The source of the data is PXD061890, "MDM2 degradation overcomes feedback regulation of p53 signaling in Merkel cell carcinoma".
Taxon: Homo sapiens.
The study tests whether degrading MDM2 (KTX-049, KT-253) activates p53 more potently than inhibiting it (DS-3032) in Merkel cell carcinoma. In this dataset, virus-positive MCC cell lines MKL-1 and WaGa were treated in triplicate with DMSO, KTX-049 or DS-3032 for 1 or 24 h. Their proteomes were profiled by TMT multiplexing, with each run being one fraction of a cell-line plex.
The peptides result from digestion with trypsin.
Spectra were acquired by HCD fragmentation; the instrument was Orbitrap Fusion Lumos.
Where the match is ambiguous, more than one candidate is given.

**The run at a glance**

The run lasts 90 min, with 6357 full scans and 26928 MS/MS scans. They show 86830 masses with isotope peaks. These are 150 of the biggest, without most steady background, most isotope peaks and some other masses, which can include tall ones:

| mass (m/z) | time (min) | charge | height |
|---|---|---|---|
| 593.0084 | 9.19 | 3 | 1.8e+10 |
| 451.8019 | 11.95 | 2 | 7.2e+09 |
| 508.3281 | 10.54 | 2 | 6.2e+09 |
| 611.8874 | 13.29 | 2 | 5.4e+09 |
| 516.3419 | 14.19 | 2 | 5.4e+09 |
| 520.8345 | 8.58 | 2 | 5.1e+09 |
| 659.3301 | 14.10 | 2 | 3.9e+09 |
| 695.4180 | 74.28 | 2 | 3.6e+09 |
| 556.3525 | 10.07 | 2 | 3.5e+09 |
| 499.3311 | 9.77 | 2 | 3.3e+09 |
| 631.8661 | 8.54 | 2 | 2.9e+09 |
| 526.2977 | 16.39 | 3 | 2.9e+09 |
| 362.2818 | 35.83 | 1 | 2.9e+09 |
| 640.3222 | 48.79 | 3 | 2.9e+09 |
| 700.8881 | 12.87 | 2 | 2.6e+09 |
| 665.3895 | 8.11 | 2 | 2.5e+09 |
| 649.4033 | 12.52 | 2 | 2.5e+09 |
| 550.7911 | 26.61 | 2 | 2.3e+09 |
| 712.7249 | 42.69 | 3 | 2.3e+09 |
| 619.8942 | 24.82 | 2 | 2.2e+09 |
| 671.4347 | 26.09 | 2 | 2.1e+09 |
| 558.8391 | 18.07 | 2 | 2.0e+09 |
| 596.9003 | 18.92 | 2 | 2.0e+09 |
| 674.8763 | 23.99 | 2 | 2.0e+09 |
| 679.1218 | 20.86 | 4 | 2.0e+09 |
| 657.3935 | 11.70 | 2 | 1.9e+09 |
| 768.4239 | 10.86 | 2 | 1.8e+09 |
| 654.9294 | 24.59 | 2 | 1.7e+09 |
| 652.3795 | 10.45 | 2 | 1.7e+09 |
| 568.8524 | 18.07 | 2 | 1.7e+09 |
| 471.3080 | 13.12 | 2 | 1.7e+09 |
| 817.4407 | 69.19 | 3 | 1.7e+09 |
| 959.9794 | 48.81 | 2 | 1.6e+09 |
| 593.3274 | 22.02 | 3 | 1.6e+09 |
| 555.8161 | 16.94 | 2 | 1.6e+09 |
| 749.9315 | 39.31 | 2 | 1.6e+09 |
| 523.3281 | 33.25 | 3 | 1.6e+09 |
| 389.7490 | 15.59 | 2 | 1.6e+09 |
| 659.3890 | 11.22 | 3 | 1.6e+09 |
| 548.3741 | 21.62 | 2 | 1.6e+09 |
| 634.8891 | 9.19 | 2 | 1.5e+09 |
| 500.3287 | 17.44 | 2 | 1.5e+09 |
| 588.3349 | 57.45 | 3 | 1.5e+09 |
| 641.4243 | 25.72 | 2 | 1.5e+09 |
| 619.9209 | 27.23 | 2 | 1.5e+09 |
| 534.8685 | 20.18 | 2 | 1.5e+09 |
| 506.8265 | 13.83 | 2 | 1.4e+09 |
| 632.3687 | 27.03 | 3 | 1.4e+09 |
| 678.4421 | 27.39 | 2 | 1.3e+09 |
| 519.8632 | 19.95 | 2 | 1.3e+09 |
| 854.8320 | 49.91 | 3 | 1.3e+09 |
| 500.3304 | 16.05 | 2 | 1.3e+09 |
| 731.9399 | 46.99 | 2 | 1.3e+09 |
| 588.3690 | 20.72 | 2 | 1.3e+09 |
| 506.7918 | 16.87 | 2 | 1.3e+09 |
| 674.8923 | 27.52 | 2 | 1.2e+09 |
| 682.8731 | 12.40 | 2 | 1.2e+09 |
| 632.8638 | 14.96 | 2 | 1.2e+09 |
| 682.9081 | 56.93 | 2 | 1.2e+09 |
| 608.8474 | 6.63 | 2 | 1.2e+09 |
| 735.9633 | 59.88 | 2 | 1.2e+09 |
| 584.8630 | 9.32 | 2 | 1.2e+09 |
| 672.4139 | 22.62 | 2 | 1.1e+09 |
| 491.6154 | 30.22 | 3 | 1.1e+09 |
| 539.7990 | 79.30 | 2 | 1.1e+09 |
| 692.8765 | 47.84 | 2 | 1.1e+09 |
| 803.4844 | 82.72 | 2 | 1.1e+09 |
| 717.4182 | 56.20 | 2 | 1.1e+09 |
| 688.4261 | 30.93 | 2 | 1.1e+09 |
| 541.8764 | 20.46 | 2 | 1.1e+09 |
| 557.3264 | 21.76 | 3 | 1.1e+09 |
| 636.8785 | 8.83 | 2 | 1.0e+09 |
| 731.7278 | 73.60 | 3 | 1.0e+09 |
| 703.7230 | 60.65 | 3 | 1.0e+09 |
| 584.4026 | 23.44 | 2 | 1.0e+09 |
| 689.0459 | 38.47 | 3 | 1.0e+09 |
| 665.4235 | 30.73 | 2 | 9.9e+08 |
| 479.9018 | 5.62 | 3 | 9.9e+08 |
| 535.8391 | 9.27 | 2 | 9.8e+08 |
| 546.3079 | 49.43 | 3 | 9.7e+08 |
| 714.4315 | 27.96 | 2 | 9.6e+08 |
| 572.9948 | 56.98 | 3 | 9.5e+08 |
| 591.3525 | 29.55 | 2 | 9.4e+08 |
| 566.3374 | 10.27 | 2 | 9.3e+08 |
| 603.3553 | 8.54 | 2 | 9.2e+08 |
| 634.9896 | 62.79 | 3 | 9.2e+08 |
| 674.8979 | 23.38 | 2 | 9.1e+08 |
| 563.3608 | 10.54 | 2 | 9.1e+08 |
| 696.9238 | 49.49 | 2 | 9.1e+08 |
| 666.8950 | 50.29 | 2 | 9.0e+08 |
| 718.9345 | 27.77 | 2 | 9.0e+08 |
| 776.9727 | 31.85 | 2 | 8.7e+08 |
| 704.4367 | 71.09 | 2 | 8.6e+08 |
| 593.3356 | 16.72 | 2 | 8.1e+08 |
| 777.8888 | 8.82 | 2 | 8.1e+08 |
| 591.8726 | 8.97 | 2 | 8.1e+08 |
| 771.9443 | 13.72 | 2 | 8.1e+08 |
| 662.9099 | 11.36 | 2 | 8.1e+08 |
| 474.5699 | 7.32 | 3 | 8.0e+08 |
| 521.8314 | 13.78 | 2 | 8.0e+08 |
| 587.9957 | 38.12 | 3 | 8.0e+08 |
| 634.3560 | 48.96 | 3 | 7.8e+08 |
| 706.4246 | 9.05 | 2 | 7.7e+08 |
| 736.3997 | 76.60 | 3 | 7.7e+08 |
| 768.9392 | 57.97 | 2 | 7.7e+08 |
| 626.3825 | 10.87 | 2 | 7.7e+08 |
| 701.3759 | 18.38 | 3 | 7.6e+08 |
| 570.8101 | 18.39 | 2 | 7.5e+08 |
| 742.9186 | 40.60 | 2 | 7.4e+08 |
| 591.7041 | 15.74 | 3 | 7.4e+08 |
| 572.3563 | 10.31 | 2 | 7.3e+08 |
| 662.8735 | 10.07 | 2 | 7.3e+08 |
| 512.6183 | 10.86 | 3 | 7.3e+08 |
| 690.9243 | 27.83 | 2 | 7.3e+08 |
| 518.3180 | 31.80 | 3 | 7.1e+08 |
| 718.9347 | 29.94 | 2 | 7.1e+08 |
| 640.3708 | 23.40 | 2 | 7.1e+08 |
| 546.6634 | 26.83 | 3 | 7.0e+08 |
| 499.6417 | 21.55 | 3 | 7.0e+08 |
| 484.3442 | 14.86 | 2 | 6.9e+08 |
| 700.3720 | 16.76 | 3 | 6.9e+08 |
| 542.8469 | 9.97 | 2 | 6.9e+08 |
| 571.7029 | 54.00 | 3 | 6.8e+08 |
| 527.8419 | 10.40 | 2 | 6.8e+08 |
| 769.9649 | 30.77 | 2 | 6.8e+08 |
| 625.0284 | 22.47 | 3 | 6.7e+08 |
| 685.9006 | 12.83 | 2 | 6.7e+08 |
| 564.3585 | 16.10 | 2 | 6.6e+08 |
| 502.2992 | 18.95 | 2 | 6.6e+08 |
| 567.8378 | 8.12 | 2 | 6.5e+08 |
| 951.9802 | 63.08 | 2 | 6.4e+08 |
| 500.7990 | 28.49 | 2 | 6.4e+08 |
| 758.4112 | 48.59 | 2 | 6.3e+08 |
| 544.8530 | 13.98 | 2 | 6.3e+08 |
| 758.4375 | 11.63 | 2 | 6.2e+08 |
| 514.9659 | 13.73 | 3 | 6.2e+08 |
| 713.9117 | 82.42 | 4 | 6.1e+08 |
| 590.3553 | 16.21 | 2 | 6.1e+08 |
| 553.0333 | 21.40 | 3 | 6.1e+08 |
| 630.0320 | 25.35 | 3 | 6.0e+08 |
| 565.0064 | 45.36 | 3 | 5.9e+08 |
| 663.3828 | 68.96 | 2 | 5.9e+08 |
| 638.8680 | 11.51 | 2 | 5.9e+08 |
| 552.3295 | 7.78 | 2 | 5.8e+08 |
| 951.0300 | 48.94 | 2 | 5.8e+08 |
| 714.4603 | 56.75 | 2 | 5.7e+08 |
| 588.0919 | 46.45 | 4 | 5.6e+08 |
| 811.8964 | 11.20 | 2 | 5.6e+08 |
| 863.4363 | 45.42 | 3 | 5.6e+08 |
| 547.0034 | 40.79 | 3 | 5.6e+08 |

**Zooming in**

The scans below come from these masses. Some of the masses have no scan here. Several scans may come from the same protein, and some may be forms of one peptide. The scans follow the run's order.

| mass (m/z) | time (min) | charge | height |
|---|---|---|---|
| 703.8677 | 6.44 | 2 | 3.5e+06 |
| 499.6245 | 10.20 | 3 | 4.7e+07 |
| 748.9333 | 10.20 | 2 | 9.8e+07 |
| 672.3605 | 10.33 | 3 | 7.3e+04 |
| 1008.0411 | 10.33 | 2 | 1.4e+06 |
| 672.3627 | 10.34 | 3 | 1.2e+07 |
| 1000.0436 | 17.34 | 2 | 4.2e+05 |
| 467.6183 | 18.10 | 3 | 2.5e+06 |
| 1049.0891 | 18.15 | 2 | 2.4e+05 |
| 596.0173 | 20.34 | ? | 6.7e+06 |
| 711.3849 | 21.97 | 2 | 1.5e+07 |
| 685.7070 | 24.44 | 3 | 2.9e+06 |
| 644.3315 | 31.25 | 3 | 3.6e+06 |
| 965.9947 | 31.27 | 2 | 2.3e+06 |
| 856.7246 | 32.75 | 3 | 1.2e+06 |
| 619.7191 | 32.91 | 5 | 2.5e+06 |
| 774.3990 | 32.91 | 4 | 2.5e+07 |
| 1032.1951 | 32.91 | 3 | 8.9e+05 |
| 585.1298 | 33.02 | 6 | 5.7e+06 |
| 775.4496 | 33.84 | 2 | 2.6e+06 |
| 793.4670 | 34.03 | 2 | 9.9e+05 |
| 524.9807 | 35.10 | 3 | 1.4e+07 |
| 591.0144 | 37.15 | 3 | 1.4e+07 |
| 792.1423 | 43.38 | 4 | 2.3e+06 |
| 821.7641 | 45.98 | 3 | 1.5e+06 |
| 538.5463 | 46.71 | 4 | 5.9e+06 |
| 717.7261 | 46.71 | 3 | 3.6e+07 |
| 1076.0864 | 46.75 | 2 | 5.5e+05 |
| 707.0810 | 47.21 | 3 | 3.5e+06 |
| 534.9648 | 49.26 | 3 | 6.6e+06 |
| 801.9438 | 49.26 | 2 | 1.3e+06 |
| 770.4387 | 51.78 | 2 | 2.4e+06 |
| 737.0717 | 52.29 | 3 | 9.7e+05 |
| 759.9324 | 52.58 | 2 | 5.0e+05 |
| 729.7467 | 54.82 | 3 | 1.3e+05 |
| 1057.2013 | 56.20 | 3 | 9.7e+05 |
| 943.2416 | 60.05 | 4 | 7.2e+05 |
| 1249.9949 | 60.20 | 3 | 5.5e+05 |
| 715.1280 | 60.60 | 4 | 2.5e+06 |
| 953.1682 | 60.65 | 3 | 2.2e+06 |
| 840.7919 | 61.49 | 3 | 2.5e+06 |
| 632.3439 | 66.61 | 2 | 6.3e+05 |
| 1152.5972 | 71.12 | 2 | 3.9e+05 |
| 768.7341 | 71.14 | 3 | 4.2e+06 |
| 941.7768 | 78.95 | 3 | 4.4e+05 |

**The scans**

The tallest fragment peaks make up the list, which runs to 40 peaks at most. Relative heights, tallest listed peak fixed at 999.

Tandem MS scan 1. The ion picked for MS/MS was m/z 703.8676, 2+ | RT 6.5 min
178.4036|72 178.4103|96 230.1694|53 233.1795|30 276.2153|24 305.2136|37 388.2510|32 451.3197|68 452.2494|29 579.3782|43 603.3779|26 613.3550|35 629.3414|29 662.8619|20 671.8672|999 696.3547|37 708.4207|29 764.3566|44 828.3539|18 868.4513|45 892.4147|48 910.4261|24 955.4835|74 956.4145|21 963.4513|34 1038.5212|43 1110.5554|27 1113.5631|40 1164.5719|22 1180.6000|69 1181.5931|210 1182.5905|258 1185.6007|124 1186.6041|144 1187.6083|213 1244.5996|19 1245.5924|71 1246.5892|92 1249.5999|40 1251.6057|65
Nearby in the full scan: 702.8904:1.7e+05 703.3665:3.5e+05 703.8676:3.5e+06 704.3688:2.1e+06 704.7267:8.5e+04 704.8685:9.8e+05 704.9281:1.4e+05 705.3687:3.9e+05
Candidate sequences:
  (tmtpro)-M(ox)SDNMGK(tmtpro) (prob. 0.70)
Fragment annotation: y1 at 451.3197, y5 at 868.4513, y6 at 955.4835, b1 at 452.2494, b6 at 956.4145, b6-CH4SO at 892.4147, precursor-CH4SO^2 at 671.8672, cleaved tag at 305.2136

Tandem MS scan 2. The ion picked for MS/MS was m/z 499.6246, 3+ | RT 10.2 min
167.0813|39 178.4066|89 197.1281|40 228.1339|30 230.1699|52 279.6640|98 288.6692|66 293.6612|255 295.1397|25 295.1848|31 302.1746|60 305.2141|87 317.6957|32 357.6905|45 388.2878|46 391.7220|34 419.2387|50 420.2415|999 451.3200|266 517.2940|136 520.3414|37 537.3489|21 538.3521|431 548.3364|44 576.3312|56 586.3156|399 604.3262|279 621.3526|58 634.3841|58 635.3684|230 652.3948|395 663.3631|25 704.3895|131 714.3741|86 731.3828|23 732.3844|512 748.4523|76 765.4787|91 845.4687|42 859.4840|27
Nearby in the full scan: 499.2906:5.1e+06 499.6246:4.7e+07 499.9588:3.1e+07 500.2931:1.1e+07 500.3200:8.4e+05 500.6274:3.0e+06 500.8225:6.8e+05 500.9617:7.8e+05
Candidate sequences:
  (tmtpro)-DPSQLNSK(tmtpro) (prob. 0.99)
Fragment annotation: y1 at 451.3200, y2 at 538.3521, y3 at 652.3948, y4 at 765.4787, b1 at 420.2415, b2 at 517.2940, b3 at 604.3262, b4 at 732.3844, b5 at 845.4687, y2-H2O at 520.3414, y3-H2O at 634.3841, y3-NH3 at 635.3684, y3-H2O^2 at 317.6957, y4-NH3 at 748.4523, b3-H2O at 586.3156, b4-H2O at 714.3741, a3 at 576.3312, a4 at 704.3895, internal LN at 228.1339, cleaved tag at 305.2141

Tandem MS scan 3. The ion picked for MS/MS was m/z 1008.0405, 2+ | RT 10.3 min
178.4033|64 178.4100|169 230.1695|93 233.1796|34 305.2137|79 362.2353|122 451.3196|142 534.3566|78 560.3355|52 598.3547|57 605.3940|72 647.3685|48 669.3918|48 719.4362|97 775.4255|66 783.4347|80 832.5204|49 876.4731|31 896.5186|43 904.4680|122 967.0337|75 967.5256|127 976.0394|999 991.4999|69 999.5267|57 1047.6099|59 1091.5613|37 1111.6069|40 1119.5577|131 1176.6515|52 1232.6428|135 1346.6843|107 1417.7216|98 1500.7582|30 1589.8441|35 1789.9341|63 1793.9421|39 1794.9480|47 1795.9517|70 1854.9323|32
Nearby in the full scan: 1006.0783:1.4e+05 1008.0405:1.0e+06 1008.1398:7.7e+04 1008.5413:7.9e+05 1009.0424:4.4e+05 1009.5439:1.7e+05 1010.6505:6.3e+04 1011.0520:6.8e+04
Candidate sequences:
  (tmtpro)-GPTSQESQLNAM(ox)K(tmtpro) (prob. 0.99)
Fragment annotation: y1 at 451.3196, y2 at 598.3547, y3 at 669.3918, y4 at 783.4347, y5 at 896.5186, y7 at 1111.6069, b1 at 362.2353, b3 at 560.3355, b4 at 647.3685, b5 at 775.4255, b6 at 904.4680, b7 at 991.4999, b8 at 1119.5577, b9 at 1232.6428, b10 at 1346.6843, b11 at 1417.7216, y2-CH4SO at 534.3566, y3-CH4SO at 605.3940, y4-CH4SO at 719.4362, y5-CH4SO at 832.5204, y7-CH4SO at 1047.6099, y8-CH4SO at 1176.6515, y12-CH4SO at 1589.8441, b12-CH4SO at 1500.7582, a6 at 876.4731, a8 at 1091.5613, precursor-CH4SO^2 at 976.0394, precursor-NH3^2 at 999.5267, cleaved tag at 305.2137

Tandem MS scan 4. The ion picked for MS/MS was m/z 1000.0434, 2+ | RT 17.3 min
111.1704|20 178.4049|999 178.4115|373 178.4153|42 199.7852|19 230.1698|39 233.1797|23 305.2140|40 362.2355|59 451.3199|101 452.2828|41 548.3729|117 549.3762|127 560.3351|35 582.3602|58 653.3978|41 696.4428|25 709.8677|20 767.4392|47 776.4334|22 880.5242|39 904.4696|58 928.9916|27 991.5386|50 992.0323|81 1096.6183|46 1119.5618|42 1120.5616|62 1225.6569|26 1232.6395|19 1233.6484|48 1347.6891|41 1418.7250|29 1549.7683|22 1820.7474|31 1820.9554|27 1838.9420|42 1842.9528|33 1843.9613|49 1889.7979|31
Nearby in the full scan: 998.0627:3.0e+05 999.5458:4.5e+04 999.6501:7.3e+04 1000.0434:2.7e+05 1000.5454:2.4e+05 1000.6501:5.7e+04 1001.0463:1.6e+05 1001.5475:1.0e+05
Compared with scan 3, this peptide measures about 15.99 Da lighter. Recurring here: that scan's b1, b3, b6, b8, b9 and y1. Moved by the same mass: scan 3's y2 to 582.3602, y3 to 653.3978, y4 to 767.4392, y5 to 880.5242.
Candidate sequences:
  (tmtpro)-GPTSQESQLNAMK(tmtpro) (prob. 0.99)
Fragment annotation: y1 at 451.3199, y2 at 582.3602, y3 at 653.3978, y4 at 767.4392, y5 at 880.5242, b1 at 362.2355, b3 at 560.3351, b6 at 904.4696, b8 at 1119.5618, b9 at 1232.6395, cleaved tag at 305.2140

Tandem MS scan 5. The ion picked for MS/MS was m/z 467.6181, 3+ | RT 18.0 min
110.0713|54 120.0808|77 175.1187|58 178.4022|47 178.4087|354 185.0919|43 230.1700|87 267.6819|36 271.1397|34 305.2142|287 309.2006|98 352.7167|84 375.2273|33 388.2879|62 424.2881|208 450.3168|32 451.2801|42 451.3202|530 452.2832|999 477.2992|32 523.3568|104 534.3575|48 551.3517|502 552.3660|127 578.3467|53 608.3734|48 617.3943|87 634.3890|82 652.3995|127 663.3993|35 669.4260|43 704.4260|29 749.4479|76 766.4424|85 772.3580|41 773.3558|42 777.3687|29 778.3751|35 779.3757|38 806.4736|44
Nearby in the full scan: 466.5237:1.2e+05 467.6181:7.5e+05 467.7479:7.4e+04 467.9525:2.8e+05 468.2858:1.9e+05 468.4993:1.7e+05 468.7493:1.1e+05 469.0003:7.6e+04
Candidate sequences:
  (tmtpro)-FVTNT(-h2o)TK(tmtpro) (prob. 0.75)
  (tmtpro)-FVTNTT(-h2o)K(tmtpro) (prob. 0.10)
The peaks do not settle the modification site.
Fragment annotation, assuming the first: y1 at 451.3202, y2 at 552.3660, y4 at 749.4479, y4^2 at 375.2273, b1 at 452.2832, b2 at 551.3517, b3 at 652.3995, b4 at 766.4424, y2-H2O at 534.3575, y2-H2O^2 at 267.6819, y3-H2O at 617.3943, y3-H2O^2 at 309.2006, b3-H2O at 634.3890, a1 at 424.2881, a2 at 523.3568, internal T(-h2o)T at 185.0919, F immonium at 120.0808, cleaved tag at 305.2142

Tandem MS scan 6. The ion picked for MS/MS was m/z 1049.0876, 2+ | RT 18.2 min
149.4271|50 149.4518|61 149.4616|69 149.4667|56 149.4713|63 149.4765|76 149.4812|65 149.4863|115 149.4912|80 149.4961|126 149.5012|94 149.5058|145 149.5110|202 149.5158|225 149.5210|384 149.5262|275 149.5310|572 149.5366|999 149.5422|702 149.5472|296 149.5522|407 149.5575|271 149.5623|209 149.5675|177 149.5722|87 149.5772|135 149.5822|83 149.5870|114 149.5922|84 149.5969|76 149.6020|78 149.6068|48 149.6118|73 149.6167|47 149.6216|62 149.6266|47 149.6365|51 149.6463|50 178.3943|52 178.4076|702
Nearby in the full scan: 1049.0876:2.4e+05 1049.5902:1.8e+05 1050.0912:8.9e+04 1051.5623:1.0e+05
Candidate sequences:
  (tmtpro)-PETQSSPITVQSSK(tmtpro) (prob. 0.60)
Fragment annotation: none made

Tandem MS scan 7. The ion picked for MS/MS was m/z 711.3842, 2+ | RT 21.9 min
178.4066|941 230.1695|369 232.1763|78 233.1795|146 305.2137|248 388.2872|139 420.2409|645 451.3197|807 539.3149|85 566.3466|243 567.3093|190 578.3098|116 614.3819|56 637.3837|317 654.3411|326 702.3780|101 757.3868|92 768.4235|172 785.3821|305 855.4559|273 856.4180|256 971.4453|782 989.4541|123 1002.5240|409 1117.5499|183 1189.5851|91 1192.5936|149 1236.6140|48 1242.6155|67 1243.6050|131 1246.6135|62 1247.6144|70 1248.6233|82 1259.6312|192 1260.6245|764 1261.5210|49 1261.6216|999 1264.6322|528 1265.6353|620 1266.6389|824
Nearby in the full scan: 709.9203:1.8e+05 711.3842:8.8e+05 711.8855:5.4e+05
Candidate sequences:
  (tmtpro)-DFSMADK(tmtpro) (prob. 0.99)
Fragment annotation: y1 at 451.3197, y2 at 566.3466, y3 at 637.3837, y4 at 768.4235, y5 at 855.4559, y6 at 1002.5240, b1 at 420.2409, b2 at 567.3093, b3 at 654.3411, b4 at 785.3821, b5 at 856.4180, b6 at 971.4453, a2 at 539.3149, a4 at 757.3868, precursor-H2O^2 at 702.3780, cleaved tag at 305.2137

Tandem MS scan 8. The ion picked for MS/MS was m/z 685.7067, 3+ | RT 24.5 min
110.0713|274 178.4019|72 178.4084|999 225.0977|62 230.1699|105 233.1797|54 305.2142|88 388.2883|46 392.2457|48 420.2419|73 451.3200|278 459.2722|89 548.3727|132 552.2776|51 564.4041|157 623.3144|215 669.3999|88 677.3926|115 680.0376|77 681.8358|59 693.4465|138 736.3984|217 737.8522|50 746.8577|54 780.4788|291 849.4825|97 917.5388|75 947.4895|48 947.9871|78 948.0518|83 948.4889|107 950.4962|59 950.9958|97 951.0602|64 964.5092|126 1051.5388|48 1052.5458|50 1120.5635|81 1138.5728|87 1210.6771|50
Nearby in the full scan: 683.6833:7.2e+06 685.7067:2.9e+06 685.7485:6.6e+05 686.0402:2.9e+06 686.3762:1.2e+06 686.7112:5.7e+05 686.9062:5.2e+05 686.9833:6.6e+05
Candidate sequences:
  (tmtpro)-SC(cam)ALLDSSHSELK(tmtpro) (prob. 0.99)
Fragment annotation: y1 at 451.3200, y2 at 564.4041, y3 at 693.4465, y4 at 780.4788, y5 at 917.5388, y5^2 at 459.2722, b1 at 392.2457, b2 at 552.2776, b3 at 623.3144, b4 at 736.3984, b5 at 849.4825, b6 at 964.5092, b7 at 1051.5388, b8 at 1138.5728, b10^2 at 681.8358, b8-H2O at 1120.5635, internal SH at 225.0977, H immonium at 110.0713, cleaved tag at 305.2142, b7 13C at 1052.5458

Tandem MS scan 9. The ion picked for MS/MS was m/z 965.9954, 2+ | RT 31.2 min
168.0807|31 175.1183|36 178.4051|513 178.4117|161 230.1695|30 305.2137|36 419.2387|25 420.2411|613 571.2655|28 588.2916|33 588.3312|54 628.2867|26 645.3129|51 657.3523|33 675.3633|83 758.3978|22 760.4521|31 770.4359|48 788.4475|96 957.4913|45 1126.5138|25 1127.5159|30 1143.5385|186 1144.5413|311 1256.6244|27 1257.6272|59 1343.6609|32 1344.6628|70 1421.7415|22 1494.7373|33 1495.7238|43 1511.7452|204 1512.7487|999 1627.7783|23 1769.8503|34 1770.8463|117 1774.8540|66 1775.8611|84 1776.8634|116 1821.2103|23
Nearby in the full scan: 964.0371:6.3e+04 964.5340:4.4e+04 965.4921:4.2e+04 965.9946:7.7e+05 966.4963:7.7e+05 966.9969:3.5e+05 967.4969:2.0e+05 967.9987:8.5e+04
Candidate sequences:
  (tmtpro)-DPASLPQC(cam)LGPGC(cam)VR (prob. 0.99)
Fragment annotation: y1 at 175.1183, y5 at 588.2916, y6 at 645.3129, y7 at 758.3978, y10 at 1143.5385, y11 at 1256.6244, y12 at 1343.6609, y14 at 1511.7452, b1 at 420.2411, b3 at 588.3312, b4 at 675.3633, b5 at 788.4475, y5-NH3 at 571.2655, y6-NH3 at 628.2867, y10-NH3 at 1126.5138, b4-H2O at 657.3523, b5-H2O at 770.4359, a5 at 760.4521, cleaved tag at 305.2137, y10-NH3 13C at 1127.5159

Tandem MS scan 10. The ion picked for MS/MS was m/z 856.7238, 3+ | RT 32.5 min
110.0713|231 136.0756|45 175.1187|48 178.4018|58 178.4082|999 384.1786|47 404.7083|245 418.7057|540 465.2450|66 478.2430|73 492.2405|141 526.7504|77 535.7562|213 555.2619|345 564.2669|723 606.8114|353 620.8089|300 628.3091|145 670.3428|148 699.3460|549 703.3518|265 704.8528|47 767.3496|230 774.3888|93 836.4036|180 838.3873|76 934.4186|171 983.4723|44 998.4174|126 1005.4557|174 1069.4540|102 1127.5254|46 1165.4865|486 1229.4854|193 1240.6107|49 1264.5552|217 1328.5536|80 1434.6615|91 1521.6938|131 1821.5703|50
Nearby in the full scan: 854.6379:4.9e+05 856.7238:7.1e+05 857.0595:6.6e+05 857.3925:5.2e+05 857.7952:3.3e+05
Candidate sequences:
  (tmtpro)-C(cam)YAHFSGLVC(cam)AC(cam)APGYM(ox)GAR (prob. 0.99)
Fragment annotation: y1 at 175.1187, y7 at 767.3496, y7^2 at 384.1786, y8 at 838.3873, y9 at 998.4174, y10 at 1069.4540, y11 at 1229.4854, y12 at 1328.5536, b1 at 465.2450, b2 at 628.3091, b3 at 699.3460, b4 at 836.4036, b4^2 at 418.7057, b5 at 983.4723, b5^2 at 492.2405, b6^2 at 535.7562, b7 at 1127.5254, b7^2 at 564.2669, b8 at 1240.6107, b8^2 at 620.8089, b9^2 at 670.3428, y7-CH4SO at 703.3518, y8-CH4SO at 774.3888, y9-CH4SO at 934.4186, y10-CH4SO at 1005.4557, y11-CH4SO at 1165.4865, y12-CH4SO at 1264.5552, y14-CH4SO at 1434.6615, y15-CH4SO at 1521.6938, b6-H2O^2 at 526.7504, b7-H2O^2 at 555.2619, H immonium at 110.0713, Y immonium at 136.0756

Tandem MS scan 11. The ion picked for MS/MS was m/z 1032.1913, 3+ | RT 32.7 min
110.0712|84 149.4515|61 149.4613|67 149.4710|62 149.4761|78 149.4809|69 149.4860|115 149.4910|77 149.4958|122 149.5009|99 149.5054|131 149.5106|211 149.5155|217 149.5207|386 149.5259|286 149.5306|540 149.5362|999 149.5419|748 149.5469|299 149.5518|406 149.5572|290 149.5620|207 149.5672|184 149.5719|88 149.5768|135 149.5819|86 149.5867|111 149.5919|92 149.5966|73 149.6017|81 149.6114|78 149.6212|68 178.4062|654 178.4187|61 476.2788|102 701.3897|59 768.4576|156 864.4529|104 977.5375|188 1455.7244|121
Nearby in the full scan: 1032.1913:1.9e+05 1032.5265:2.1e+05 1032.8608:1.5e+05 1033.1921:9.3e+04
Candidate sequences:
  (tmtpro)-GNPQYLPLDEAHPTGGC(cam)TNPYGK(tmtpro) (prob. 0.90)
Fragment annotation: y4 at 768.4576, y11 at 1455.7244, b2 at 476.2788, b4 at 701.3897, b5 at 864.4529, b6 at 977.5375, H immonium at 110.0712

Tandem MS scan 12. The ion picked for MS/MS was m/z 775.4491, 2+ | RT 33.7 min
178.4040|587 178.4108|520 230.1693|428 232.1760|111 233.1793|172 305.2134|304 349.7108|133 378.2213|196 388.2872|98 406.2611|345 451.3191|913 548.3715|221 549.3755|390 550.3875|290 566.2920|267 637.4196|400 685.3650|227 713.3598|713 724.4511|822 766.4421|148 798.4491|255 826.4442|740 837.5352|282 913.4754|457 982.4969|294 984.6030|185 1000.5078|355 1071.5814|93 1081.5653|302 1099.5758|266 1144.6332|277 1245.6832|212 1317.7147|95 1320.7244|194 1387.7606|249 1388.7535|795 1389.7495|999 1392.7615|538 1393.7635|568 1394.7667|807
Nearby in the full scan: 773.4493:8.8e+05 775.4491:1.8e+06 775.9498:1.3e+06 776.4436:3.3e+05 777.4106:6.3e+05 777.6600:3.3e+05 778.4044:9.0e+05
Candidate sequences:
  (tmtpro)-TC(cam)FISSVK(tmtpro) (prob. 0.99)
Fragment annotation: y1 at 451.3191, y2 at 550.3875, y3 at 637.4196, y4 at 724.4511, y5 at 837.5352, y6 at 984.6030, y7 at 1144.6332, b1 at 406.2611, b2 at 566.2920, b3 at 713.3598, b4 at 826.4442, b5 at 913.4754, b6 at 1000.5078, b7 at 1099.5758, b6-H2O at 982.4969, b7-H2O at 1081.5653, a3 at 685.3650, a4 at 798.4491, a7 at 1071.5814, precursor-H2O^2 at 766.4421, cleaved tag at 305.2134

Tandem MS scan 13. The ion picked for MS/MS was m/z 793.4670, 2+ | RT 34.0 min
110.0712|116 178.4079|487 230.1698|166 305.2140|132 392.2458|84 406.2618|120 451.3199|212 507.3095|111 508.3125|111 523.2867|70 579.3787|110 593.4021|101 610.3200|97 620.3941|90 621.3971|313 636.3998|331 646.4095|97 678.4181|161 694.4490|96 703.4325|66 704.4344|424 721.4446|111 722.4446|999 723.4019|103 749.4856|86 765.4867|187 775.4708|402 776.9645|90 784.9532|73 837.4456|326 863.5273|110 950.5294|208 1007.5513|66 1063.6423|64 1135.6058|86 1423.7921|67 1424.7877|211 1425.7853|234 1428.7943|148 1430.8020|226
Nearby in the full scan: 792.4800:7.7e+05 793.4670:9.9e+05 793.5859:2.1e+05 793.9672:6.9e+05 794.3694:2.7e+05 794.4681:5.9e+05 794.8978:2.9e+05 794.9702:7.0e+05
Candidate sequences:
  (tmtpro)-SMSLNIGGAK(tmtpro) (prob. 0.99)
Fragment annotation: y1 at 451.3199, y3 at 579.3787, y4 at 636.3998, y5 at 749.4856, y6 at 863.5273, y8 at 1063.6423, b1 at 392.2458, b2 at 523.2867, b3 at 610.3200, b4 at 723.4019, b5 at 837.4456, b6 at 950.5294, b7 at 1007.5513, b9 at 1135.6058, precursor-NH3^2 at 784.9532, cleaved tag at 305.2140

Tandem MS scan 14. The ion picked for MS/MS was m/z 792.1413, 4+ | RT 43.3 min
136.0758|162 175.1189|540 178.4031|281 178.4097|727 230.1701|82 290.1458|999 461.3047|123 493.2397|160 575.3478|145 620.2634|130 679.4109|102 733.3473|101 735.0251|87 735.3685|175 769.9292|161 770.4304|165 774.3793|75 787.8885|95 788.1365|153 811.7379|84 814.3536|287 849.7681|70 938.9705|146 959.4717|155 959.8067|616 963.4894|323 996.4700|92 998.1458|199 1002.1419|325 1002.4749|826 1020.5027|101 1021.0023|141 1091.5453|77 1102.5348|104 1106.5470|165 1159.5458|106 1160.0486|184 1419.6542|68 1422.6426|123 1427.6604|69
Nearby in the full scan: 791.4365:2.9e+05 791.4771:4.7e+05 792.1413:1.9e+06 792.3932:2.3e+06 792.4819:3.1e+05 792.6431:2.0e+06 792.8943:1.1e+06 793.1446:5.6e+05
Candidate sequences:
  (tmtpro)-GVNC(cam)IDYYSGGDK(tmtpro)PYLISGADDR and a sodium ion in place of a proton (+21.982 Da), position not fixed by the fragments (prob. 0.90)
Fragment annotation: y1 at 175.1189, y2 at 290.1458, y6 at 620.2634, y7 at 733.3473, y10 at 1106.5470, y11^2 at 769.9292, y15^2 at 938.9705, y16^2 at 1020.5027, y17^3 at 735.0251, y18^2 at 1159.5458, b2 at 461.3047, b3 at 575.3478, b6 at 963.4894, precursor-NH3^4 at 787.8885, Y immonium at 136.0758, y11^2 13C at 770.4304, precursor-NH3^4 13C at 788.1365, y16^2 13C at 1021.0023, y18^2 13C at 1160.0486

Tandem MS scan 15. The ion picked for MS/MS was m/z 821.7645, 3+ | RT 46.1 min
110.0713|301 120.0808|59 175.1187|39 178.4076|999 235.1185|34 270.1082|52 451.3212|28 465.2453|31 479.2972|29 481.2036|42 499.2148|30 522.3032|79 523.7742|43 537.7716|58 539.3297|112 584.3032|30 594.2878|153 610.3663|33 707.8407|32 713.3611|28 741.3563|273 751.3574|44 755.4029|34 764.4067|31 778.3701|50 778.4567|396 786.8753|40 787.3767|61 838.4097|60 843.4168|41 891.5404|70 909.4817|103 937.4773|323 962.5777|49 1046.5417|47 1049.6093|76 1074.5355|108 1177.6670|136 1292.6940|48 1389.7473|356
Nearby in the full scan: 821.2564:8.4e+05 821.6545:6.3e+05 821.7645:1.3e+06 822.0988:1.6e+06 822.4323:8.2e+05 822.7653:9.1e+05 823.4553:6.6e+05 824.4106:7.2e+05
Candidate sequences:
  (tmtpro)-C(cam)EFPVHPDGASALPAAPPGLR (prob. 0.99)
Fragment annotation: y1 at 175.1187, y5 at 539.3297, y6 at 610.3663, y8 at 778.4567, y9 at 891.5404, y10 at 962.5777, y11 at 1049.6093, y13 at 1177.6670, y14 at 1292.6940, y15 at 1389.7473, b1 at 465.2453, b2 at 594.2878, b3 at 741.3563, b4 at 838.4097, b5 at 937.4773, b6 at 1074.5355, b6^2 at 537.7716, b10^2 at 707.8407, b11^2 at 751.3574, b12^2 at 786.8753, b13^2 at 843.4168, y5-NH3 at 522.3032, a3 at 713.3611, a5 at 909.4817, a6 at 1046.5417, internal HP at 235.1185, internal PDG at 270.1082, internal PDGASA at 499.2148, H immonium at 110.0713, F immonium at 120.0808, b12^2 13C at 787.3767

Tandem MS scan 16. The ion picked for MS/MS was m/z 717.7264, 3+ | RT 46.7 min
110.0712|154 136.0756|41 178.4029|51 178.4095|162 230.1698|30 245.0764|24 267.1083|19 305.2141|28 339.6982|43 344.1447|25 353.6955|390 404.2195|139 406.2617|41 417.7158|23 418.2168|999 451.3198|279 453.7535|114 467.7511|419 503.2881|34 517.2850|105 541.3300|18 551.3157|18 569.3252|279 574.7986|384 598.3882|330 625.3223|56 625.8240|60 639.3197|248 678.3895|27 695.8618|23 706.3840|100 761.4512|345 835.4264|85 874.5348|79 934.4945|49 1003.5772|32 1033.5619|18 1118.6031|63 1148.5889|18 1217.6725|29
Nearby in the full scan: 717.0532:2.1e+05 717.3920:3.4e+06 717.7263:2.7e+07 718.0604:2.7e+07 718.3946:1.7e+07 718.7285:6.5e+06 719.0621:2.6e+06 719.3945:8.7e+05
Candidate sequences:
  (tmtpro)-TYHEVVDEIYFK(tmtpro) (prob. 0.99)
Fragment annotation: y1 at 451.3198, y2 at 598.3882, y3 at 761.4512, y4 at 874.5348, y5 at 1003.5772, y6 at 1118.6031, y7 at 1217.6725, b1 at 406.2617, b2 at 569.3252, b3 at 706.3840, b3^2 at 353.6955, b4 at 835.4264, b4^2 at 418.2168, b5 at 934.4945, b5^2 at 467.7511, b6 at 1033.5619, b6^2 at 517.2850, b7 at 1148.5889, b7^2 at 574.7986, b8^2 at 639.3197, b9^2 at 695.8618, b2-H2O at 551.3157, a2 at 541.3300, a3 at 678.3895, internal DE at 245.0764, internal HE at 267.1083, internal VDE at 344.1447, H immonium at 110.0712, Y immonium at 136.0756, cleaved tag at 305.2141

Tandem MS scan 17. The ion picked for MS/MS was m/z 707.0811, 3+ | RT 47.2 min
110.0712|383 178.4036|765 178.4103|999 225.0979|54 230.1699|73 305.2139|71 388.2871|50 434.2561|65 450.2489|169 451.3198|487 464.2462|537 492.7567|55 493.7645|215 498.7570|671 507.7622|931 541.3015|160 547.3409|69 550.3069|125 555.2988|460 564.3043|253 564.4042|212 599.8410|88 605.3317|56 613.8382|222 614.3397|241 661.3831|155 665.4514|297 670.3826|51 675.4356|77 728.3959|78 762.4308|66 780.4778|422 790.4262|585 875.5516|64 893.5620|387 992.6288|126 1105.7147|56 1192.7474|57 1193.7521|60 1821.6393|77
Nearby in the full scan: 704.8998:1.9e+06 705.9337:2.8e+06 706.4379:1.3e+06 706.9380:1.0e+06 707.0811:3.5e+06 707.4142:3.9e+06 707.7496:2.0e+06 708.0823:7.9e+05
Candidate sequences:
  (tmtpro)-ELNEHSLVIDTLK(tmtpro) (prob. 0.99)
Fragment annotation: y1 at 451.3198, y2 at 564.4042, y3 at 665.4514, y4 at 780.4778, y5 at 893.5620, y6 at 992.6288, y7 at 1105.7147, y8 at 1192.7474, b1 at 434.2561, b2 at 547.3409, b3 at 661.3831, b4 at 790.4262, b5^2 at 464.2462, b6^2 at 507.7622, b7^2 at 564.3043, b8^2 at 613.8382, b9^2 at 670.3826, y5-H2O at 875.5516, b6-H2O^2 at 498.7570, b7-H2O^2 at 555.2988, a4 at 762.4308, internal HS at 225.0979, H immonium at 110.0712, cleaved tag at 305.2139, b8^2 13C at 614.3397, y8 13C at 1193.7521

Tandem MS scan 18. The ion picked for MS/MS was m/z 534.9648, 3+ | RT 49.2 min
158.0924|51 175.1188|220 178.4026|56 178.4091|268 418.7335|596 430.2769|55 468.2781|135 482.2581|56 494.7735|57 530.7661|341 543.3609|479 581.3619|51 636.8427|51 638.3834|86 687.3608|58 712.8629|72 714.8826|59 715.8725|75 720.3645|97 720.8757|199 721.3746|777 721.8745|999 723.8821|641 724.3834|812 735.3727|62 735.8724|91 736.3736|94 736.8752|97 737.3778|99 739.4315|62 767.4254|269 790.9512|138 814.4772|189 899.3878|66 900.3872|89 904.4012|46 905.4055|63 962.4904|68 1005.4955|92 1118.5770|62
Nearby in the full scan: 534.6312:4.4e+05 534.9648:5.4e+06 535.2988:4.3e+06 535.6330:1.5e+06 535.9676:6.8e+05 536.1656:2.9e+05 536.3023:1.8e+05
Candidate sequences:
  (tmtpro)-YIGEVGDIVVGR + a sodium ion in place of a proton (+21.982 Da) (site open) (prob. 0.90)
Fragment annotation: y1 at 175.1188, y4 at 430.2769, y5 at 543.3609, y8^2 at 418.7335, b1 at 468.2781, b2 at 581.3619, b3 at 638.3834, b4 at 767.4254, y1-NH3 at 158.0924, y7-NH3 at 720.3645, y10-NH3 at 1005.4955, y11-NH3 at 1118.5770, a4 at 739.4315

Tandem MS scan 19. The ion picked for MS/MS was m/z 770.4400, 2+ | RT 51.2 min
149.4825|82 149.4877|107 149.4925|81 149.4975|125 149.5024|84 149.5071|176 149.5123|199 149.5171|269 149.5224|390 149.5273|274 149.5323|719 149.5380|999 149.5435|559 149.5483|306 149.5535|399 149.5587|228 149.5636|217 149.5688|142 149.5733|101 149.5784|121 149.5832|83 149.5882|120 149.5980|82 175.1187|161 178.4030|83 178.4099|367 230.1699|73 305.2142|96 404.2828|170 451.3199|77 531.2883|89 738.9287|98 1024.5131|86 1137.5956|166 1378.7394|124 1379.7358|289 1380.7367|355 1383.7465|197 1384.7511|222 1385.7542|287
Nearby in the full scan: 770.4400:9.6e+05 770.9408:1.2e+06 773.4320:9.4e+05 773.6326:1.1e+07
Candidate sequences:
  (tmtpro)-VISYLEGEAVR (prob. 0.90)
Fragment annotation: y1 at 175.1187, y5 at 531.2883, b1 at 404.2828, cleaved tag at 305.2142

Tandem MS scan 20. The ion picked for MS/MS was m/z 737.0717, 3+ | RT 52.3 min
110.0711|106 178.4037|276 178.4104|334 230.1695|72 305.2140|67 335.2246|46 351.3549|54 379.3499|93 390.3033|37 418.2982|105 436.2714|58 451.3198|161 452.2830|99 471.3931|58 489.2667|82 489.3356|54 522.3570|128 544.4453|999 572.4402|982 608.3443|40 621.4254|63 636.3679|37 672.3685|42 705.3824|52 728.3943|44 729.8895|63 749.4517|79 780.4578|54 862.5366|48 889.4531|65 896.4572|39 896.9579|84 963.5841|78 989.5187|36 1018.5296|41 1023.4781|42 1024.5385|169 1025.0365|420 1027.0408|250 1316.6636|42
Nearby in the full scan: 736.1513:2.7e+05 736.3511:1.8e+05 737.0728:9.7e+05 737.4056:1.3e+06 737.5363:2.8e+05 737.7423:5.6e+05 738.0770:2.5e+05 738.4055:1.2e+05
Candidate sequences:
  (tmtpro)-IAYQLAVEAESEQK(tmtpro) plus a sodium ion in place of a proton (+21.982 Da), site not determined (prob. 0.40)
Fragment annotation: y1 at 451.3198, y9 at 1316.6636, y13^2 at 896.4572, b1 at 418.2982, b2 at 489.3356, b4 at 780.4578, y6-H2O^2 at 489.2667, a1 at 390.3033, cleaved tag at 305.2140

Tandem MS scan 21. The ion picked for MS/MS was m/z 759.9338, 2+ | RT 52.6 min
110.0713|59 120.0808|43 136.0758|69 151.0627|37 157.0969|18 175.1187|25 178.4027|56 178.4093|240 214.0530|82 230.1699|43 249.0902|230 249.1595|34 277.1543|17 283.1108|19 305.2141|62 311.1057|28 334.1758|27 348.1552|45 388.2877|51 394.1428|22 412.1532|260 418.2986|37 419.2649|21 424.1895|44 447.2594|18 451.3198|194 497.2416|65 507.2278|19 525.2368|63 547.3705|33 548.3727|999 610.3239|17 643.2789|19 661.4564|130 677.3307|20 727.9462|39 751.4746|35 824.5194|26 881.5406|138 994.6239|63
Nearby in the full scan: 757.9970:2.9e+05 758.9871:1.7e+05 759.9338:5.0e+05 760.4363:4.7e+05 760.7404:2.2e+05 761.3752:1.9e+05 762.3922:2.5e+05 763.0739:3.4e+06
Candidate sequences:
  TM(ox)YLLGYIPK(tmtpro) (prob. 0.99)
Fragment annotation: y1 at 451.3198, y2 at 548.3727, y3 at 661.4564, y4 at 824.5194, y5 at 881.5406, y6 at 994.6239, b2 at 249.0902, b3 at 412.1532, b4 at 525.2368, b3-CH4SO at 348.1552, b3-H2O at 394.1428, b4-H2O at 507.2278, b6-H2O at 677.3307, a4 at 497.2416, internal YL-CO at 249.1595, internal YL at 277.1543, internal M(ox)Y-CO at 283.1108, internal M(ox)Y at 311.1057, internal LGY at 334.1758, internal M(ox)YL at 424.1895, internal YLLG at 447.2594, Y immonium at 136.0758, cleaved tag at 305.2141

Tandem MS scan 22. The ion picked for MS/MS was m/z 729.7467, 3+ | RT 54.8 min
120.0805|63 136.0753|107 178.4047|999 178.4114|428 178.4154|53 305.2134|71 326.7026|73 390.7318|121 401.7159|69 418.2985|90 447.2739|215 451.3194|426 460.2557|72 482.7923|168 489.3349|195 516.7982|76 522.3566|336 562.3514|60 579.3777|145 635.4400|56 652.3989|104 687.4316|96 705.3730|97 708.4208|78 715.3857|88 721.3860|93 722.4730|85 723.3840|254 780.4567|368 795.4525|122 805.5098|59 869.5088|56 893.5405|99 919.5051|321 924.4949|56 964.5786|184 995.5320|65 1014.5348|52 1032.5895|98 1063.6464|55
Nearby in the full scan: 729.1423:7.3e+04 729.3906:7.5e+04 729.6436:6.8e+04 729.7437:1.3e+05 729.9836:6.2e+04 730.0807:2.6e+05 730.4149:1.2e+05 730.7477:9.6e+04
Candidate sequences:
  (tmtpro)-IAYQLAVEAESEQK(tmtpro) (prob. 0.99)
Fragment annotation: y1 at 451.3194, y2 at 579.3777, y3 at 708.4208, y4 at 795.4525, y5 at 924.4949, y6 at 995.5320, b1 at 418.2985, b2 at 489.3349, b3 at 652.3989, b4 at 780.4567, b5 at 893.5405, b6 at 964.5786, b7 at 1063.6464, y2-NH3 at 562.3514, Y immonium at 136.0753, cleaved tag at 305.2134

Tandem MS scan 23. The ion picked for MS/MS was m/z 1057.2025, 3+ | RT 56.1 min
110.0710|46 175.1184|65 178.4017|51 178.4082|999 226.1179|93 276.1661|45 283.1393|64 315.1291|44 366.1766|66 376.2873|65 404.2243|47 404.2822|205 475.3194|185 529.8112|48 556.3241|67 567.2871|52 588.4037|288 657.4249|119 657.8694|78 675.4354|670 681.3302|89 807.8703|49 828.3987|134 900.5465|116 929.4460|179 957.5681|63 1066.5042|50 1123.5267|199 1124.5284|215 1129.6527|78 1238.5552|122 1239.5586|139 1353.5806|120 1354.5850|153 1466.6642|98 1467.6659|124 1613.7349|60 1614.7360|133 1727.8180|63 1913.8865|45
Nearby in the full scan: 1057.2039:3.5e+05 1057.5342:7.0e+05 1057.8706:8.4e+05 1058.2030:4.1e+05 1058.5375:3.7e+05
Candidate sequences: no reliable match

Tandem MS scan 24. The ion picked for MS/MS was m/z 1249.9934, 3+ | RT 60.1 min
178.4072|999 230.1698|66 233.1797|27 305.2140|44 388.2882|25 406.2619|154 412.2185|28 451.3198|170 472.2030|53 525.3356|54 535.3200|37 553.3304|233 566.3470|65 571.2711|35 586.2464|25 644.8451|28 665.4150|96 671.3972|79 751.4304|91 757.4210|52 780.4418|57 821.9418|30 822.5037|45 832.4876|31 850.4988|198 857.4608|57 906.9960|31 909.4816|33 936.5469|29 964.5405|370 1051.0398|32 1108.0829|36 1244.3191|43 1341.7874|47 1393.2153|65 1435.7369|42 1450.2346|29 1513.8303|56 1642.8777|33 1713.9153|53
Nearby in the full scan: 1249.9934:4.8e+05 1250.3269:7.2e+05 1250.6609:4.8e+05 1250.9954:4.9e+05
Candidate sequences:
  (tmtpro)-TFPTVNPSTGEVIC(cam)QVAEGDK(tmtpro)EDVDK(tmtpro) (prob. 0.99)
Fragment annotation: y1 at 451.3198, y2 at 566.3470, y3 at 665.4150, y4 at 780.4418, y5 at 909.4816, y6 at 1341.7874, y6^2 at 671.3972, y8 at 1513.8303, y8^2 at 757.4210, y9 at 1642.8777, y9^2 at 821.9418, y10 at 1713.9153, y10^2 at 857.4608, y11^2 at 906.9960, y13^2 at 1051.0398, b1 at 406.2619, b2 at 553.3304, b4 at 751.4304, b5 at 850.4988, b6 at 964.5405, b11 at 1435.7369, b2-H2O at 535.3200, b5-H2O at 832.4876, a2 at 525.3356, a5 at 822.5037, a6 at 936.5469, precursor-NH3^3 at 1244.3191, internal PTVN at 412.2185, internal PSTGE at 472.2030, internal PSTGEV at 571.2711, cleaved tag at 305.2140

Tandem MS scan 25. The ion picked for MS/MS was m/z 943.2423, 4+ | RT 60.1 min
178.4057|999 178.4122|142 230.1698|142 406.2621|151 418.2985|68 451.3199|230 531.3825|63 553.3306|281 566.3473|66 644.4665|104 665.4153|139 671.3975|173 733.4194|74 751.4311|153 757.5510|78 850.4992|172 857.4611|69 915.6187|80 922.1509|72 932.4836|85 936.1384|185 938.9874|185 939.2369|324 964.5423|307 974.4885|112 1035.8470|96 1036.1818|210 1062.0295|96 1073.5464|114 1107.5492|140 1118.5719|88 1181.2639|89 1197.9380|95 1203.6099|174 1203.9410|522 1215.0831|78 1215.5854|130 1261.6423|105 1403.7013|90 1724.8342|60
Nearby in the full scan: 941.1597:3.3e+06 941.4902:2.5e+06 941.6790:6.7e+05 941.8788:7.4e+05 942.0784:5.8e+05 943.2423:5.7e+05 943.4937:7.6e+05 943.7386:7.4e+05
Candidate sequences: not identified

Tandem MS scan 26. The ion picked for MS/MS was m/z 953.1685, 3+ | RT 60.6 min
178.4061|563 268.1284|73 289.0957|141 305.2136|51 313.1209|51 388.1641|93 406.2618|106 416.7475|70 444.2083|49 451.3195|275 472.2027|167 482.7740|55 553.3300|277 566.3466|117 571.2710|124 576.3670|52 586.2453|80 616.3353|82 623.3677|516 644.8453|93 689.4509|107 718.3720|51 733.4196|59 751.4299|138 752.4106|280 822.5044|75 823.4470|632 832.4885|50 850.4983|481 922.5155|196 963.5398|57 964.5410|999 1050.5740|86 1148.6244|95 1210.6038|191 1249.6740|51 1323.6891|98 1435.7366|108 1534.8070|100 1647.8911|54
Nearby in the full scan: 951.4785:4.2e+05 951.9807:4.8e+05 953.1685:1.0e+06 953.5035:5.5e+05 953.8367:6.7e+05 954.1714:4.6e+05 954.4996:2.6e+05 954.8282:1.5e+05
Compared with scan 24, the neutral mass is about 890.47 Da lighter. The peaks in common include scan 24's b1, b2, b4, b5, b6, b11, y1 and y2. Moved by the same mass: that scan's y8 to 623.3677 (y3 here), y9 to 752.4106 (y4 here), y10 to 823.4470 (y5 here).
Candidate sequences:
  (tmtpro)-TFPTVNPSTGEVIC(cam)QVAEGDK(tmtpro) (prob. 0.99)
Fragment annotation: y1 at 451.3195, y2 at 566.3466, y3 at 623.3677, y4 at 752.4106, y5 at 823.4470, y6 at 922.5155, y7 at 1050.5740, y8 at 1210.6038, y9 at 1323.6891, b1 at 406.2618, b2 at 553.3300, b4 at 751.4299, b5 at 850.4983, b6 at 964.5410, b8 at 1148.6244, b9 at 1249.6740, b11 at 1435.7366, b12 at 1534.8070, b13 at 1647.8911, b4-H2O at 733.4196, b5-H2O at 832.4885, a5 at 822.5044, internal C(cam)Q at 289.0957, internal C(cam)QV at 388.1641, internal PSTGE at 472.2027, internal PSTGEV at 571.2710, cleaved tag at 305.2136

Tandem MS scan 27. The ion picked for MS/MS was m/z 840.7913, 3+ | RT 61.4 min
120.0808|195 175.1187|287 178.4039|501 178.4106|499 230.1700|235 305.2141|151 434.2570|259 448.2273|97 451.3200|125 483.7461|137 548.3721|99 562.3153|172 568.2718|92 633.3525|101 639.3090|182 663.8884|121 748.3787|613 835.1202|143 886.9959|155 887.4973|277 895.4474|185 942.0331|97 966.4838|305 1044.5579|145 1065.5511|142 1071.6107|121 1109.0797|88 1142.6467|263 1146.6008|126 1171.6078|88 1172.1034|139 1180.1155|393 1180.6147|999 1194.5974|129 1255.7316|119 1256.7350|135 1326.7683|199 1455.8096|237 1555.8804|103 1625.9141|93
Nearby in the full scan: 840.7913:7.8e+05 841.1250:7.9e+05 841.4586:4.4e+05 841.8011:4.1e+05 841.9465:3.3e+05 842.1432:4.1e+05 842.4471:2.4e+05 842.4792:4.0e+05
Candidate sequences:
  (tmtpro)-EQADFAVEALAK(tmtpro)ATYER (prob. 0.99)
Fragment annotation: y1 at 175.1187, y4 at 568.2718, y5 at 639.3090, y6 at 1071.6107, y7 at 1142.6467, y8 at 1255.7316, y9 at 1326.7683, y9^2 at 663.8884, y10 at 1455.8096, y12 at 1625.9141, y13^2 at 886.9959, b1 at 434.2570, b2 at 562.3153, b3 at 633.3525, b4 at 748.3787, b5 at 895.4474, b6 at 966.4838, b7 at 1065.5511, b8 at 1194.5974, precursor-NH3^3 at 835.1202, F immonium at 120.0808, cleaved tag at 305.2141, y13^2 13C at 887.4973, y8 13C at 1256.7350

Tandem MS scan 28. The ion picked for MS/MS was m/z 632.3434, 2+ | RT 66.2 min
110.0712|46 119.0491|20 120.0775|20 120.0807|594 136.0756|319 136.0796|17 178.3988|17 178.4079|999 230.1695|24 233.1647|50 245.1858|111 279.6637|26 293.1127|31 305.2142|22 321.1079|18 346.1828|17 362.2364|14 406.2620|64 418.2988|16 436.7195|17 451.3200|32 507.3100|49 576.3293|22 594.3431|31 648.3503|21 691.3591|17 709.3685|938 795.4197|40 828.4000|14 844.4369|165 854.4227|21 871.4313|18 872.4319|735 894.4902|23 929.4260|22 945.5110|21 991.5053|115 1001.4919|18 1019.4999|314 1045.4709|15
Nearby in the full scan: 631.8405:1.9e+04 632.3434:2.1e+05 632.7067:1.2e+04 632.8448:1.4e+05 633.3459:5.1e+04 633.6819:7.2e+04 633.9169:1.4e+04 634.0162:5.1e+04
Candidate sequences:
  (tmtpro)-TTSDYFLL (prob. 0.99)
Fragment annotation: y2 at 245.1858, b1 at 406.2620, b2 at 507.3100, b3 at 594.3431, b4 at 709.3685, b5 at 872.4319, b6 at 1019.4999, b3-H2O at 576.3293, b4-H2O at 691.3591, b5-H2O at 854.4227, b6-H2O at 1001.4919, a5 at 844.4369, a6 at 991.5053, F immonium at 120.0807, Y immonium at 136.0756, cleaved tag at 305.2142

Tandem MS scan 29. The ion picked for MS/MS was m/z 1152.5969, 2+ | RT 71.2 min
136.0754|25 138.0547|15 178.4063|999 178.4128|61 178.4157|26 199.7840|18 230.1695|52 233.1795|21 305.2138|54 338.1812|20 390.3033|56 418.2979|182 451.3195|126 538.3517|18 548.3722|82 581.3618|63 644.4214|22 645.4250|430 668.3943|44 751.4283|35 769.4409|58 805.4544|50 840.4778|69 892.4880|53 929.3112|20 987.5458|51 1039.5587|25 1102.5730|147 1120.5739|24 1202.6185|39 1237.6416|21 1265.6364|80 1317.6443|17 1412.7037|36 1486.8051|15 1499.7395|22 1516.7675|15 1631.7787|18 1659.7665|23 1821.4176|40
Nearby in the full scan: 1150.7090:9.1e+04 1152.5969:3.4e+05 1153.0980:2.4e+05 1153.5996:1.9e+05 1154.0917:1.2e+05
Candidate sequences:
  (tmtpro)-IYSTAFDYFSC(cam)PPK(tmtpro) (prob. 0.99)
Fragment annotation: y1 at 451.3195, y2 at 548.3722, y3 at 645.4250, y4 at 805.4544, y5 at 892.4880, y6 at 1039.5587, y7 at 1202.6185, y8 at 1317.6443, b1 at 418.2979, b2 at 581.3618, b3 at 668.3943, b4 at 769.4409, b5 at 840.4778, b6 at 987.5458, b7 at 1102.5730, b8 at 1265.6364, b9 at 1412.7037, b10 at 1499.7395, b11 at 1659.7665, b4-H2O at 751.4283, a1 at 390.3033, a8 at 1237.6416, a11 at 1631.7787, Y immonium at 136.0754, cleaved tag at 305.2138

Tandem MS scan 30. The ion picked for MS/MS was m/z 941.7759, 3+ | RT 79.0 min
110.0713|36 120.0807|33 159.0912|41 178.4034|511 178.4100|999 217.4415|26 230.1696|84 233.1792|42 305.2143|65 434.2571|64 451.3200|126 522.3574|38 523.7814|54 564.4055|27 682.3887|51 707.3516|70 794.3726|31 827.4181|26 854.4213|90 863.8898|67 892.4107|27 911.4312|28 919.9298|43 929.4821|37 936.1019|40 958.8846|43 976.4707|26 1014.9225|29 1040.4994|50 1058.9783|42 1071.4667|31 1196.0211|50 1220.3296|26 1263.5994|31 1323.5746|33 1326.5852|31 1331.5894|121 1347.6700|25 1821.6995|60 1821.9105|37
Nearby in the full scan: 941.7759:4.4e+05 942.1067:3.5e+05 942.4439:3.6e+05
Candidate sequences:
  (tmtpro)-ESADFWC(cam)FEC(cam)EQLLC(cam)AK(tmtpro) with a sodium ion in place of a proton (+21.982 Da); the site is not settled (prob. 0.90)
Fragment annotation: y1 at 451.3200, y2 at 522.3574, y3 at 682.3887, y8 at 1347.6700, y11^2 at 892.4107, y13^2 at 1058.9783, b1 at 434.2571, b4 at 707.3516, b5 at 854.4213, b6 at 1040.4994, precursor-NH3^3 at 936.1019, F immonium at 120.0807, W immonium at 159.0912, cleaved tag at 305.2143

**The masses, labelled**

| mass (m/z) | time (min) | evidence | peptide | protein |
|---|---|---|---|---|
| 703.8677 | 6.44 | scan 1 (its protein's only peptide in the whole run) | (tmtpro)-M(ox)SDNMGK(tmtpro) (uncertain) | SNX13, if the peptide is right (rests on one peptide) |
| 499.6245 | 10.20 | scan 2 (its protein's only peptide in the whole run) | (tmtpro)-DPSQLNSK(tmtpro) | THUMPD1 (rests on one peptide) |
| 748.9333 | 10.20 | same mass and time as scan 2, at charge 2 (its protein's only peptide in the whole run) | (tmtpro)-DPSQLNSK(tmtpro) | THUMPD1 (rests on one peptide) |
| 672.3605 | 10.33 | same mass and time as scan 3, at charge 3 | (tmtpro)-GPTSQESQLNAM(ox)K(tmtpro) | INTS12 |
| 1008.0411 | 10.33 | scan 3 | (tmtpro)-GPTSQESQLNAM(ox)K(tmtpro) | INTS12 |
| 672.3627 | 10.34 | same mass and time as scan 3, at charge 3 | (tmtpro)-GPTSQESQLNAM(ox)K(tmtpro) | INTS12 |
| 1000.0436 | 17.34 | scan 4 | (tmtpro)-GPTSQESQLNAMK(tmtpro) | INTS12 |
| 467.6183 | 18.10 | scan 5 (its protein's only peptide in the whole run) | (tmtpro)-FVTNT(-h2o)TK(tmtpro) (site uncertain) | HDHD2 (rests on one peptide) |
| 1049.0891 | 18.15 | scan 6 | (tmtpro)-PETQSSPITVQSSK(tmtpro) (uncertain) | INTS12, if the peptide is right |
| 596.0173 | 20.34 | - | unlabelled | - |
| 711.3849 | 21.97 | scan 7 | (tmtpro)-DFSMADK(tmtpro) | COPB2 |
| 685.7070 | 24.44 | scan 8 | (tmtpro)-SC(cam)ALLDSSHSELK(tmtpro) | PML |
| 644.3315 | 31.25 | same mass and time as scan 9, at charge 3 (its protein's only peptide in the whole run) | (tmtpro)-DPASLPQC(cam)LGPGC(cam)VR | CXXC1 (rests on one peptide) |
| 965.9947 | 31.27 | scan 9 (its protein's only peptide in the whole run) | (tmtpro)-DPASLPQC(cam)LGPGC(cam)VR | CXXC1 (rests on one peptide) |
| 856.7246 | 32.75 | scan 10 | (tmtpro)-C(cam)YAHFSGLVC(cam)AC(cam)APGYM(ox)GAR | DLL3 |
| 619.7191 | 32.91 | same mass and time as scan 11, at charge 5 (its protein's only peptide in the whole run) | (tmtpro)-GNPQYLPLDEAHPTGGC(cam)TNPYGK(tmtpro) | GALE (rests on one peptide) |
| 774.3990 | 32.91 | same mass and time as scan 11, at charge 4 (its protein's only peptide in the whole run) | (tmtpro)-GNPQYLPLDEAHPTGGC(cam)TNPYGK(tmtpro) | GALE (rests on one peptide) |
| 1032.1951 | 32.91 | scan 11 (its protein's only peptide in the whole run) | (tmtpro)-GNPQYLPLDEAHPTGGC(cam)TNPYGK(tmtpro) | GALE (rests on one peptide) |
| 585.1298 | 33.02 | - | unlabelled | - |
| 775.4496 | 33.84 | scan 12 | (tmtpro)-TC(cam)FISSVK(tmtpro) | PMS1 |
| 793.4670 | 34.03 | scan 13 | (tmtpro)-SMSLNIGGAK(tmtpro) | PI4KA (or a close relative) |
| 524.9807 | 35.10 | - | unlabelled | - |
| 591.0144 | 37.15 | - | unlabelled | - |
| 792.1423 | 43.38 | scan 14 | (tmtpro)-GVNC(cam)IDYYSGGDK(tmtpro)PYLISGADDR and a sodium ion in place of a proton (+21.982 Da), position not fixed by the fragments | COPB2 |
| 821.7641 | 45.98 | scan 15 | (tmtpro)-C(cam)EFPVHPDGASALPAAPPGLR | DLL3 |
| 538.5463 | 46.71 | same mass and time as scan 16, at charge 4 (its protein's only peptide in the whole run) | (tmtpro)-TYHEVVDEIYFK(tmtpro) | PRPF38B (rests on one peptide) |
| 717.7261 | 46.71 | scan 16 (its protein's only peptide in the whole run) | (tmtpro)-TYHEVVDEIYFK(tmtpro) | PRPF38B (rests on one peptide) |
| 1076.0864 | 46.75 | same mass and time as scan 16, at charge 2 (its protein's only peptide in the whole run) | (tmtpro)-TYHEVVDEIYFK(tmtpro) | PRPF38B (rests on one peptide) |
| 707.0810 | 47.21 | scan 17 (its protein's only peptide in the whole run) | (tmtpro)-ELNEHSLVIDTLK(tmtpro) | PFDN2 (rests on one peptide) |
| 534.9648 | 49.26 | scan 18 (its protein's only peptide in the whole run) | (tmtpro)-YIGEVGDIVVGR and a sodium ion in place of a proton (+21.982 Da), position not fixed by the fragments | EXOSC2 (rests on one peptide) |
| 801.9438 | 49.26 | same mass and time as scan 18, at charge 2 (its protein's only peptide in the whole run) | (tmtpro)-YIGEVGDIVVGR plus a sodium ion in place of a proton (+21.982 Da), site not determined | EXOSC2 (rests on one peptide) |
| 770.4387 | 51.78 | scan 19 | (tmtpro)-VISYLEGEAVR | PMS1 |
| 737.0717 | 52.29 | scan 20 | (tmtpro)-IAYQLAVEAESEQK(tmtpro) + a sodium ion in place of a proton (+21.982 Da) (site open) (only a guess) | COPB2, if the peptide is right |
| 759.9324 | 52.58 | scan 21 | TM(ox)YLLGYIPK(tmtpro) | COPB2 |
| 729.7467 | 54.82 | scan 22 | (tmtpro)-IAYQLAVEAESEQK(tmtpro) | COPB2 |
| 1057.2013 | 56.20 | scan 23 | unlabelled | - |
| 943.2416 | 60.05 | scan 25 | unlabelled | - |
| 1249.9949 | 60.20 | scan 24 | (tmtpro)-TFPTVNPSTGEVIC(cam)QVAEGDK(tmtpro)EDVDK(tmtpro) | ALDH2 |
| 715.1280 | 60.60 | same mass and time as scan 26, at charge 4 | (tmtpro)-TFPTVNPSTGEVIC(cam)QVAEGDK(tmtpro) | ALDH2 |
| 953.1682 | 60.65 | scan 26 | (tmtpro)-TFPTVNPSTGEVIC(cam)QVAEGDK(tmtpro) | ALDH2 |
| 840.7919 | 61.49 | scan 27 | (tmtpro)-EQADFAVEALAK(tmtpro)ATYER | MYH10 (or a close relative) |
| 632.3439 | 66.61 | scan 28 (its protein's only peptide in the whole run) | (tmtpro)-TTSDYFLL | SAE1 (rests on one peptide) |
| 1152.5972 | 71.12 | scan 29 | (tmtpro)-IYSTAFDYFSC(cam)PPK(tmtpro) | PI4KA (or a close relative) |
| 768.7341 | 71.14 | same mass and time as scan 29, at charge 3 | (tmtpro)-IYSTAFDYFSC(cam)PPK(tmtpro) | PI4KA (or a close relative) |
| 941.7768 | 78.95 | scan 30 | (tmtpro)-ESADFWC(cam)FEC(cam)EQLLC(cam)AK(tmtpro) plus a sodium ion in place of a proton (+21.982 Da), site not determined | PML |

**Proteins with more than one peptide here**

- Scans 7, 14, 21 and 22: 4 peptides of Coatomer subunit beta' (COPB2, P35606). These scans cover residues 187-209, 560-569, 602-608 and 656-669 of its 906 residues. Scan 20 may belong here too.
- Scans 8 and 30: 2 peptides of Protein PML (PML, P29590). These scans cover residues 134-150 and 214-226 of its 882 residues.
- Scans 10 and 15: 2 peptides of Delta-like protein 3 (DLL3, Q9NYJ7). These scans cover residues 444-484 of its 618 residues.
- Scans 12 and 19: 2 peptides of PMS1 protein homolog 1 (PMS1, P54277). These scans cover residues 456-463 and 873-883 of its 932 residues.
- Scans 13 and 29: 2 peptides of Phosphatidylinositol 4-kinase alpha (PI4KA, P42356). These scans cover residues 1327-1336 and 1378-1391 of its 2102 residues. Each could also come from a close relative.
- Scans 24 and 26: 2 peptides of Aldehyde dehydrogenase, mitochondrial (ALDH2, P05091). These scans cover residues 53-78 of its 517 residues.